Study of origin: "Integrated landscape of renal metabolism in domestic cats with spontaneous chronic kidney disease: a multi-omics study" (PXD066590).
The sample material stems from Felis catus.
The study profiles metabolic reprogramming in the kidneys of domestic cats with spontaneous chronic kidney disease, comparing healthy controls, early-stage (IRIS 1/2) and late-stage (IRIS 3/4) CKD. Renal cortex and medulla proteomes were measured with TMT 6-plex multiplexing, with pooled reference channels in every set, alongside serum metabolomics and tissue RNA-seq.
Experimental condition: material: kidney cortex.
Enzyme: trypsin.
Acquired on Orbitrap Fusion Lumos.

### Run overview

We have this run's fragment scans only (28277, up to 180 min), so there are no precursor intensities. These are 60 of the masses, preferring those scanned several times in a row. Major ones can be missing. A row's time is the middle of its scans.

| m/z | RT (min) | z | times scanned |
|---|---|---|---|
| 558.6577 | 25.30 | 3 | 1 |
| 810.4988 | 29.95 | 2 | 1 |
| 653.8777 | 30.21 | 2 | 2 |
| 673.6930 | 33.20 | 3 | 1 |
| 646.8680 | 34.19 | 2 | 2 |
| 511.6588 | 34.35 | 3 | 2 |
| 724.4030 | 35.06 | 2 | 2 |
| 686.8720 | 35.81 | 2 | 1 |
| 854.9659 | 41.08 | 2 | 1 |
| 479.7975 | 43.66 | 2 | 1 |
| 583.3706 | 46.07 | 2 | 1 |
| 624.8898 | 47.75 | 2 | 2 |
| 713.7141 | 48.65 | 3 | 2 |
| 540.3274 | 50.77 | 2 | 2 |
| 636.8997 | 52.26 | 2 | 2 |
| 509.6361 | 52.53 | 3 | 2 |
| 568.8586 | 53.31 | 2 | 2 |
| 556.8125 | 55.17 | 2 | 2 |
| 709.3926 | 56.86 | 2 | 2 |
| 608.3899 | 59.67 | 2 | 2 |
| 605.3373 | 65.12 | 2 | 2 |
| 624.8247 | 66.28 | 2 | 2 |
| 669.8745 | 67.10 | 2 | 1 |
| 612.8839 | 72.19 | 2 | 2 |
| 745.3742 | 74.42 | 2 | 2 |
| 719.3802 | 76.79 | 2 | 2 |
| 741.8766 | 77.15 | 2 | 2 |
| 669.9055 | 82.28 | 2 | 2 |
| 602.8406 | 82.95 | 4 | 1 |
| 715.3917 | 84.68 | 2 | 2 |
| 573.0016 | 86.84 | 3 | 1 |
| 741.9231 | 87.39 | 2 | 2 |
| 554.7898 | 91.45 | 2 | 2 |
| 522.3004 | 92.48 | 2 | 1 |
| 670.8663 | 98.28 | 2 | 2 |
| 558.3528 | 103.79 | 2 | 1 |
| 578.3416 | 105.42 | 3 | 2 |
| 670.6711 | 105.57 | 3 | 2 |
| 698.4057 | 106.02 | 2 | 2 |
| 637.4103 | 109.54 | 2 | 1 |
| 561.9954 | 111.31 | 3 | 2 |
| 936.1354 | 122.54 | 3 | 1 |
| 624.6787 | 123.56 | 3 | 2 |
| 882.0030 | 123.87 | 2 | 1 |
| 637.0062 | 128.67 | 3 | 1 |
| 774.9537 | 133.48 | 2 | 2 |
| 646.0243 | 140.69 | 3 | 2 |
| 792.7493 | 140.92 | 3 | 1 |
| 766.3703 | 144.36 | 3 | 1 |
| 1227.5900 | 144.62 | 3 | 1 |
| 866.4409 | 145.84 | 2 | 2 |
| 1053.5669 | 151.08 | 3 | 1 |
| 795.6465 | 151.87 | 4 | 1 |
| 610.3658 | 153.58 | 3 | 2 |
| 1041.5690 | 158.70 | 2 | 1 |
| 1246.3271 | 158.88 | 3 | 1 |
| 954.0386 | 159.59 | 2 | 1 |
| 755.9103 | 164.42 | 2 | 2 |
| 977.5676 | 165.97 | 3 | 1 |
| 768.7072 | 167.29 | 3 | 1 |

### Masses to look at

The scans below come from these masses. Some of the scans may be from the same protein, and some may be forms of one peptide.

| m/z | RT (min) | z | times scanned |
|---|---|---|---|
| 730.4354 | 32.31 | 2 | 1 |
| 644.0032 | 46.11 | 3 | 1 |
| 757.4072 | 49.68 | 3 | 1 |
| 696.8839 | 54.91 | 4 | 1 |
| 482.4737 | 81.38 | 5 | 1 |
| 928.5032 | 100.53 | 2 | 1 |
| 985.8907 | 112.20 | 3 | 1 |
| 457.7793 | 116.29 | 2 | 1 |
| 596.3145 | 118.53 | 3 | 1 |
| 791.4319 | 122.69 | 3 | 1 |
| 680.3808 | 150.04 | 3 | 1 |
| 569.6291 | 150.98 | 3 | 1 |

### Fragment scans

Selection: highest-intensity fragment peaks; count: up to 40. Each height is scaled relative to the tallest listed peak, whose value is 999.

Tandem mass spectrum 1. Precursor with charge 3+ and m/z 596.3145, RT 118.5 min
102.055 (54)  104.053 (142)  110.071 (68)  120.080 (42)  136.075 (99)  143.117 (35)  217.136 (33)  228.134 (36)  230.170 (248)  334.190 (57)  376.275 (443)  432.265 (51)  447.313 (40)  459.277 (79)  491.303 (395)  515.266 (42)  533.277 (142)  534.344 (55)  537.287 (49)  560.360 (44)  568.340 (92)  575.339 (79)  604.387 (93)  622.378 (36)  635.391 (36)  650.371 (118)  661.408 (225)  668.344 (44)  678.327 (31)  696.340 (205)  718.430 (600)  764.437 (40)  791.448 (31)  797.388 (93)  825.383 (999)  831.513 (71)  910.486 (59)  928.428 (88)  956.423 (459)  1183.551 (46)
Assignments: 376.275 -> y(1) +K(+229.16), 491.303 -> y(2) +D, 604.387 -> y(3) +L, 661.408 -> y(4) +G, 718.430 -> y(5) +G, 831.513 -> y(6) +I, 533.277 -> b(3) +(+229.16)-DST, 696.340 -> b(4) +Y, 825.383 -> b(5) +E, 956.423 -> b(6) +M, 1183.551 -> b(9) +IGG, 515.266 -> b(3)-18, 678.327 -> b(4)-18, 668.344 -> a(4), 797.388 -> a(5), 928.428 -> a(6), 228.134 -> internal-IGG, 102.055 -> Imm-E, 104.053 -> Imm-M, 136.075 -> Imm-Y, 230.170 -> whole tag
Top hit: (+229.16)-DSTYEMIGGLDK(+229.16) (secure)
Protein: Proteasome 26S subunit, ATPase 5 (PSMC5, A0ABI7XDB5)

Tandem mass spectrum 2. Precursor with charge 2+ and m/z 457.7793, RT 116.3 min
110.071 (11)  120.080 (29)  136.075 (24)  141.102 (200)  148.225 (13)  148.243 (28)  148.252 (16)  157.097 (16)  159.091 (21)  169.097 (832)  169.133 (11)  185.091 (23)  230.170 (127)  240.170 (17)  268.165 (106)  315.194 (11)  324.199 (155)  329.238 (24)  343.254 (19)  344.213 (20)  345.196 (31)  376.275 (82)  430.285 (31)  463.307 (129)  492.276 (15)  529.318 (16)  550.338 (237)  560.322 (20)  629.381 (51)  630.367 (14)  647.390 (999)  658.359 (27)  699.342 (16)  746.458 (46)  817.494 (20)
Assignments: none made
Top hit: not identified

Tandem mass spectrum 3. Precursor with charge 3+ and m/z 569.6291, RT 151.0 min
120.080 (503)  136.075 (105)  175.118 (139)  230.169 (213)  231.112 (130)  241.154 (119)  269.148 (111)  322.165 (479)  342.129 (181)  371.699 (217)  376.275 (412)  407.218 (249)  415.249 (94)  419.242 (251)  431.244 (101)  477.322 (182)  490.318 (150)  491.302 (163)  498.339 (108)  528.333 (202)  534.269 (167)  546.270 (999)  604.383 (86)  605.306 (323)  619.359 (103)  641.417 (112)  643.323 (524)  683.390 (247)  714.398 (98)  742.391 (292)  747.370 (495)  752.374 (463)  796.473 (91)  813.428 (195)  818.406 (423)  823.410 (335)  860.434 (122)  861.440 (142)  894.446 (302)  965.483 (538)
Assignments: 175.118 -> y(1) +R, 419.242 -> y(3) +ML, 534.269 -> y(4) +D, 605.306 -> y(5) +A, 752.374 -> y(6) +F, 823.410 -> y(7) +A, 894.446 -> y(8) +A, 965.483 -> y(9) +A, 431.244 -> b(2) +(+229.16)-SN, 546.270 -> b(3) +D, 643.323 -> b(4) +P, 742.391 -> b(5) +V, 813.428 -> b(6) +A, 714.398 -> a(5), 120.080 -> Imm-F, 230.169 -> whole tag
Top hit: (+229.16)-SNDPVAAAFADMLR (secure)
Protein: Tropomodulin 3 (TMOD3, A0ABI7ZNA3)

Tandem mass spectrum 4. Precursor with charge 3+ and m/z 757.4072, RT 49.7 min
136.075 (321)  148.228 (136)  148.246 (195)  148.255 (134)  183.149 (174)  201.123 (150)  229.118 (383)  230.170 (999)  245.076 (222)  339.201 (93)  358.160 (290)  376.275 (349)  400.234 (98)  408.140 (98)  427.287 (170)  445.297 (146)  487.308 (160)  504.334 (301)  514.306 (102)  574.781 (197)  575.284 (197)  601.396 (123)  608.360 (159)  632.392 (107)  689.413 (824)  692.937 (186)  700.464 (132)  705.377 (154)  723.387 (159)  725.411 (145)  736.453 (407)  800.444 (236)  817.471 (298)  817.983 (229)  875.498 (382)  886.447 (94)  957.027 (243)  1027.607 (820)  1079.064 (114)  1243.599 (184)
Assignments: 376.275 -> y(1) +K(+229.16), 504.334 -> y(2) +Q, 632.392 -> y(3) +Q, 689.413 -> y(4) +G, 817.471 -> y(5) +Q, 1027.607 -> y(7) +PI, 514.306 -> y(7)^2, 692.937 -> y(8)^2 +K(+229.16), 736.453 -> y(9)^2 +S, 817.983 -> y(10)^2 +Y, 875.498 -> y(11)^2 +D, 957.027 -> y(12)^2 +Y, 1079.064 -> y(14)^2 +DE, 229.118 -> b(2) +ID, 358.160 -> b(3) +E, 1243.599 -> b(8), 487.308 -> y(2)-17, 800.444 -> y(5)-17, 201.123 -> a(2), 245.076 -> internal-DE, 339.201 -> internal-PIQ, 408.140 -> internal-DEY, 427.287 -> internal-SK(+229.16)-18, 445.297 -> internal-SK(+229.16), 608.360 -> internal-YSK(+229.16), 723.387 -> internal-DYSK(+229.16), 136.075 -> Imm-Y, 230.170 -> whole tag
Top hit: IDEYDYSK(+229.16)PIQGQQK(+229.16) (secure)
Protein: Succinate dehydrogenase [ubiquinone] flavoprotein subunit, mitochondrial (SDHA, A0ABI7VTC6)

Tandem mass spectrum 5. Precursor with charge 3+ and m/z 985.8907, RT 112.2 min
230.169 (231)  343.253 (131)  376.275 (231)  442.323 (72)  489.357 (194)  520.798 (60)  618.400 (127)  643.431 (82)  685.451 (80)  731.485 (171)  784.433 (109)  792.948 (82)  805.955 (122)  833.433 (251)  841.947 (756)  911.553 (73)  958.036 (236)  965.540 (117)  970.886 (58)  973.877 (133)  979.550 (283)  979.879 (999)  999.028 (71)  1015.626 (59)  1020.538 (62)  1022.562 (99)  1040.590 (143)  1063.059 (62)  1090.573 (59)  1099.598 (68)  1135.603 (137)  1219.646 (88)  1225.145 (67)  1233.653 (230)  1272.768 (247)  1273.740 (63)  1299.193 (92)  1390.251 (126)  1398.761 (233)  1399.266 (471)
Assignments: 376.275 -> y(1) +K(+229.16), 489.357 -> y(2) +I, 618.400 -> y(3) +E, 731.485 -> y(4) +L, 1015.626 -> y(8), 1272.768 -> y(11) +VGT, 958.036 -> y(16)^2, 1022.562 -> y(17)^2 +E, 1135.603 -> y(19)^2 +PE, 343.253 -> b(1) +(+229.16)-I, 442.323 -> b(2) +V, 685.451 -> b(4) +SR, 911.553 -> b(6) +PE, 1040.590 -> b(7) +E, 520.798 -> b(7)^2, 784.433 -> b(11)^2, 841.947 -> b(12)^2 +D, 999.028 -> b(16)^2, 1063.059 -> b(18)^2 +AG, 1233.653 -> b(21)^2 +VLE, 833.433 -> b(12)-17^2, 1225.145 -> b(21)-17^2, 979.550 -> parent-18^3, 979.879 -> parent-17^3, 230.169 -> whole tag
Top hit: (+229.16)-IVSRPEELREEDVGTGAGVLEIK(+229.16) as its M+1 isotope (secure)
Protein: T-complex protein 1 subunit gamma (CCT3, A0ABI7XF76)

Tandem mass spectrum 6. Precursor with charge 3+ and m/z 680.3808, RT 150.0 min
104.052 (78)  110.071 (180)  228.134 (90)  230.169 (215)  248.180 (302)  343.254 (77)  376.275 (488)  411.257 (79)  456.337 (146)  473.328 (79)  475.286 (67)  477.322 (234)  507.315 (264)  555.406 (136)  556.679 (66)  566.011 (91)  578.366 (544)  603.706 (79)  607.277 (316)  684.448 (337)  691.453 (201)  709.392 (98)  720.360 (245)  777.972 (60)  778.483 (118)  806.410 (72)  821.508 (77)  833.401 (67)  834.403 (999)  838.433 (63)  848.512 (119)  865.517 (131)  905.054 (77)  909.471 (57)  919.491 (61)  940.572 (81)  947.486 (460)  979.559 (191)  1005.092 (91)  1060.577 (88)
Assignments: 376.275 -> y(1) +K(+229.16), 477.322 -> y(2) +T, 578.366 -> y(3) +T, 691.453 -> y(4) +I, 778.483 -> y(5) +S, 865.517 -> y(6) +S, 979.559 -> y(7) +N, 607.277 -> b(3) +(+229.16)-DMM, 720.360 -> b(4) +L, 834.403 -> b(5) +N, 947.486 -> b(6) +I, 1060.577 -> b(7) +I, 806.410 -> a(5), 919.491 -> a(6), 228.134 -> internal-LN, 104.052 -> Imm-M, 230.169 -> whole tag
Top hit: (+229.16)-DMMLNIINSSITTK(+229.16) (secure)
Protein: T-complex protein 1 subunit gamma (CCT3, A0ABI7XF76)

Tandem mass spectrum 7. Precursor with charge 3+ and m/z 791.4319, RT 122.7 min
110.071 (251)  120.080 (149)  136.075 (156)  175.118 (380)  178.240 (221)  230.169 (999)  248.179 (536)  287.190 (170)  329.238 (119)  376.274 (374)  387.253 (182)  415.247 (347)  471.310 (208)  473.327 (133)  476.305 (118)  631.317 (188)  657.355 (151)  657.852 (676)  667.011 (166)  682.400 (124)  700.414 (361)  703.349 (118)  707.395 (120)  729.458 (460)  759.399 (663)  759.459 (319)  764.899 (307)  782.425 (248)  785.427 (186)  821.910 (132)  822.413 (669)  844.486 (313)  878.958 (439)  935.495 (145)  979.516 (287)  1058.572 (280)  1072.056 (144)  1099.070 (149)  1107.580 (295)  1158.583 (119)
Assignments: 175.118 -> y(1) +R, 729.458 -> y(6), 844.486 -> y(7) +D, 1058.572 -> y(9) +VD, 979.516 -> y(15)^2, 287.190 -> b(1) +(+229.16)-G, 415.247 -> b(2) +Q, 657.852 -> b(8)^2, 764.899 -> b(10)^2 +VD, 822.413 -> b(11)^2 +D, 878.958 -> b(12)^2 +L, 935.495 -> b(13)^2 +L, 387.253 -> a(2), 785.427 -> parent-18^3, 230.169 -> whole tag
Top hit: (+229.16)-GQPSNK(+229.16)EDVDDLLSQLR (secure)
Protein: Nucleoprotein TPR (TPR, A0ABI7WAT2)

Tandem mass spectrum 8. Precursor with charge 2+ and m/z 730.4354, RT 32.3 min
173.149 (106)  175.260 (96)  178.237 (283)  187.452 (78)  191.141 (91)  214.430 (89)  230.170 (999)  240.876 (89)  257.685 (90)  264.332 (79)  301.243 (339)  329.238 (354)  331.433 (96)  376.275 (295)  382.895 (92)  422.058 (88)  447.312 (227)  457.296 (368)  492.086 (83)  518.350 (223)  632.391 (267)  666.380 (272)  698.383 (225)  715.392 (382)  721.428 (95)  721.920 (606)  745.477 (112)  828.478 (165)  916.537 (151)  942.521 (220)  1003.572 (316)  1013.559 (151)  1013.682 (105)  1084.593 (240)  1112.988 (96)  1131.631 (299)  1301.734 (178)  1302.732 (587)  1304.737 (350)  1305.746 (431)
Assignments: 376.275 -> y(1) +K(+229.16), 447.312 -> y(2) +A, 518.350 -> y(3) +A, 632.391 -> y(4) +N, 745.477 -> y(5) +I, 916.537 -> y(7) +GN, 1003.572 -> y(8) +S, 1131.631 -> y(9) +Q, 329.238 -> b(1) +(+229.16)-V, 457.296 -> b(2) +Q, 715.392 -> b(5) +SGN, 828.478 -> b(6) +I, 942.521 -> b(7) +N, 1013.559 -> b(8) +A, 1084.593 -> b(9) +A, 301.243 -> a(1), 721.428 -> parent-18^2, 721.920 -> parent-17^2, 230.170 -> whole tag
Top hit: (+229.16)-VQSGNINAAK(+229.16) (secure)
Protein: T-complex protein 1 subunit gamma (CCT3, A0ABI7XF76)

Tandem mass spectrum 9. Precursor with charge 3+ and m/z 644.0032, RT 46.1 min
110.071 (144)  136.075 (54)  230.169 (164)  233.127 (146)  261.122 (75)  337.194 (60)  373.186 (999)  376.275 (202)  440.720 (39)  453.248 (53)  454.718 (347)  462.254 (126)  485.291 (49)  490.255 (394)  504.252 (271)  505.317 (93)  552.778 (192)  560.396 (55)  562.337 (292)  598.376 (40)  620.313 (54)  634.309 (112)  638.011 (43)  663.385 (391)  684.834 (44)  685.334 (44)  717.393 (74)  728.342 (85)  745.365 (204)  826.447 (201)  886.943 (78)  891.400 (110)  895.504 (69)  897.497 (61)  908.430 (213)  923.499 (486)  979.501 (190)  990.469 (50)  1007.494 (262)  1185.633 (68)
Assignments: 376.275 -> y(1) +K(+229.16), 505.317 -> y(2) +E, 562.337 -> y(3) +G, 663.385 -> y(4) +T, 826.447 -> y(5) +Y, 923.499 -> y(6) +P, 462.254 -> y(6)^2, 1185.633 -> y(8) +YV, 745.365 -> b(4), 373.186 -> b(4)^2, 908.430 -> b(5) +Y, 454.718 -> b(5)^2, 1007.494 -> b(6) +V, 504.252 -> b(6)^2, 552.778 -> b(7)^2 +P, 634.309 -> b(8)^2 +Y, 684.834 -> b(9)^2 +T, 453.248 -> y(6)-18^2, 728.342 -> b(4)-17, 891.400 -> b(5)-17, 990.469 -> b(6)-17, 979.501 -> a(6), 233.127 -> internal-PY-28, 261.122 -> internal-PY, 136.075 -> Imm-Y, 230.169 -> whole tag, 685.334 -> b(9)^2 M+1
Top hit: (+229.16)-DREDYVPYTGEK(+229.16) (secure)
Protein: Tropomodulin 3 (TMOD3, A0ABI7ZNA3)

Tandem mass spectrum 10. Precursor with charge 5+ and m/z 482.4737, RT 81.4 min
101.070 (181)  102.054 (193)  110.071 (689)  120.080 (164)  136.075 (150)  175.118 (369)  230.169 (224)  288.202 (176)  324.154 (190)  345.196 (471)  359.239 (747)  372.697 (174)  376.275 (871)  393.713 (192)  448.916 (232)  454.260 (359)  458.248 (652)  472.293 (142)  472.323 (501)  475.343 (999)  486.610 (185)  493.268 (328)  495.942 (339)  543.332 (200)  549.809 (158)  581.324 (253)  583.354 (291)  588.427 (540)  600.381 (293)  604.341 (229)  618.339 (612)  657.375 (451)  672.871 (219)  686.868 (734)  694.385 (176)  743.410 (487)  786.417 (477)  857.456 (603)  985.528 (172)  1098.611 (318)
Assignments: 175.118 -> y(1) +R, 288.202 -> y(2) +I, 359.239 -> y(3) +A, 472.323 -> y(4) +L, 600.381 -> y(5) +Q, 345.196 -> b(1) +(+229.16)-D, 581.324 -> b(3) +HV, 372.697 -> b(4)^2 +Y, 985.528 -> b(6) +LQ, 493.268 -> b(6)^2, 1098.611 -> b(7) +L, 549.809 -> b(7)^2, 618.339 -> b(8)^2 +H, 686.868 -> b(9)^2 +H, 458.248 -> b(9)^3, 743.410 -> b(10)^2 +L, 495.942 -> b(10)^3, 583.354 -> y(5)-17, 454.260 -> a(2), 324.154 -> internal-PPE, 101.070 -> Imm-Q, 102.054 -> Imm-E, 110.071 -> Imm-H, 136.075 -> Imm-Y, 230.169 -> whole tag
Top hit: (+229.16)-DHVYLQLHHLPPEQLAIR (secure)
Protein: Succinate dehydrogenase [ubiquinone] flavoprotein subunit, mitochondrial (SDHA, A0ABI7VTC6)

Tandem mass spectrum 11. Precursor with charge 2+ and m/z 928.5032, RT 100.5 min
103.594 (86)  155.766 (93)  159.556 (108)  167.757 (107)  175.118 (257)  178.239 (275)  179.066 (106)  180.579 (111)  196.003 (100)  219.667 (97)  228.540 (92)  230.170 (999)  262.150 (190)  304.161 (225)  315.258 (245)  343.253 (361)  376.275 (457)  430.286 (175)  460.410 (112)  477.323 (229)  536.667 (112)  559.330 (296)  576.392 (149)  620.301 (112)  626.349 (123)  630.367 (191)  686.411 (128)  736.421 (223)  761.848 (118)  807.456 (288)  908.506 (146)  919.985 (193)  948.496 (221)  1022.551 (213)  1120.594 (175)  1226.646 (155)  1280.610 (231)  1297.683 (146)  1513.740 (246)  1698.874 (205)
Assignments: 376.275 -> y(1) +K(+229.16), 477.323 -> y(2) +T, 576.392 -> y(3) +V, 736.421 -> y(4) +C(+57.02), 807.456 -> y(5) +A, 908.506 -> y(6) +T, 1022.551 -> y(7) +N, 1226.646 -> y(9) +GF, 1297.683 -> y(10) +A, 1513.740 -> y(12) +SE, 343.253 -> b(1) +(+229.16)-L, 430.286 -> b(2) +S, 559.330 -> b(3) +E, 630.367 -> b(4) +A, 948.496 -> b(7) +GFN, 1120.594 -> b(9) +TA, 1280.610 -> b(10) +C(+57.02), 315.258 -> a(1), 919.985 -> parent-17^2, 230.170 -> whole tag
Top hit: (+229.16)-LSEAGFNTAC(+57.02)VTK(+229.16) (secure)
Protein: Succinate dehydrogenase [ubiquinone] flavoprotein subunit, mitochondrial (SDHA, A0ABI7VTC6)

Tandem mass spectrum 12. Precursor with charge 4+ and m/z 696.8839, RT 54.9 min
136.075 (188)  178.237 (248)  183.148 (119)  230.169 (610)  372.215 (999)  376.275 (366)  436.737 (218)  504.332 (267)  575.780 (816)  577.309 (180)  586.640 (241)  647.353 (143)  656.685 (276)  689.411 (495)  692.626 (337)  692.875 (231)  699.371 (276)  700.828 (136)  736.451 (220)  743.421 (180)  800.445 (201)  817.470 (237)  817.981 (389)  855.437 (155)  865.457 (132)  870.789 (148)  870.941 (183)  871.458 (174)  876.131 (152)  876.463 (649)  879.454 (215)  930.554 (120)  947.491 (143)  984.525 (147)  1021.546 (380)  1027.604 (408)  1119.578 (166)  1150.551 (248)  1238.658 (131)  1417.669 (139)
Relative to scan 4, the neutral mass is about 514.31 Da heavier. Recurring here: that scan's y(1), y(2), y(4), y(5), y(7), y(9)^2 and y(10)^2. Moved by the same mass: that scan's b(2) to 743.421 (b(4) here).
Assignments: 376.275 -> y(1) +K(+229.16), 504.332 -> y(2) +Q, 689.411 -> y(4) +GQ, 817.470 -> y(5) +Q, 930.554 -> y(6) +I, 1027.604 -> y(7) +P, 736.451 -> y(9)^2 +SK(+229.16), 817.981 -> y(10)^2 +Y, 1021.546 -> y(13)^2 +EYD, 743.421 -> b(4), 372.215 -> b(4)^2, 436.737 -> b(5)^2 +E, 1150.551 -> b(7) +YD, 575.780 -> b(7)^2, 700.828 -> b(9)^2 +YS, 879.454 -> b(10)^2 +K(+229.16), 586.640 -> b(10)^3, 984.525 -> b(12)^2 +PI, 656.685 -> b(12)^3, 699.371 -> b(13)^3 +Q, 800.445 -> y(5)-17, 855.437 -> b(5)-17, 870.941 -> b(10)-17^2, 692.626 -> parent-17^4, 136.075 -> Imm-Y, 230.169 -> whole tag, 692.875 -> parent-17^4 M+1
Top hit: (+229.16)-ERIDEYDYSK(+229.16)PIQGQQK(+229.16) (secure)
Protein: Succinate dehydrogenase [ubiquinone] flavoprotein subunit, mitochondrial (SDHA, A0ABI7VTC6)

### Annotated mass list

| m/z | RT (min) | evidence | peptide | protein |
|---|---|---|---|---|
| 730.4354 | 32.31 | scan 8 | (+229.16)-VQSGNINAAK(+229.16) | CCT3 |
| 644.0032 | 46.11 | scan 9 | (+229.16)-DREDYVPYTGEK(+229.16) | TMOD3 |
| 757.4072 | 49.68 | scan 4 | IDEYDYSK(+229.16)PIQGQQK(+229.16) | SDHA |
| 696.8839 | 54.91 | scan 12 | (+229.16)-ERIDEYDYSK(+229.16)PIQGQQK(+229.16) | SDHA |
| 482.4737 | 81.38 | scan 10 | (+229.16)-DHVYLQLHHLPPEQLAIR | SDHA |
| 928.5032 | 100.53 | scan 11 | (+229.16)-LSEAGFNTAC(+57.02)VTK(+229.16) | SDHA |
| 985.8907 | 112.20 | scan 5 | (+229.16)-IVSRPEELREEDVGTGAGVLEIK(+229.16) as its M+1 isotope | CCT3 |
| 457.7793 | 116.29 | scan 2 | unknown | - |
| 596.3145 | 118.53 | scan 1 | (+229.16)-DSTYEMIGGLDK(+229.16) | PSMC5 |
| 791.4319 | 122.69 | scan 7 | (+229.16)-GQPSNK(+229.16)EDVDDLLSQLR | TPR |
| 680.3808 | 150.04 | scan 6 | (+229.16)-DMMLNIINSSITTK(+229.16) | CCT3 |
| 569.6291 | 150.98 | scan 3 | (+229.16)-SNDPVAAAFADMLR | TMOD3 |

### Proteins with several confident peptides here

- Scans 3 and 9: 2 peptides of Tropomodulin 3 (TMOD3, A0ABI7ZNA3). These scans cover residues 82-93 and 239-252 of its 352 residues.
- Scans 4, 10, 11 and 12: 4 peptides of Succinate dehydrogenase [ubiquinone] flavoprotein subunit, mitochondrial (SDHA, A0ABI7VTC6). These scans cover residues 92-104, 374-391 and 611-627 of its 676 residues.
- Scans 5, 6 and 8: 3 peptides of T-complex protein 1 subunit gamma (CCT3, A0ABI7XF76). These scans cover residues 22-31, 150-163 and 331-353 of its 545 residues.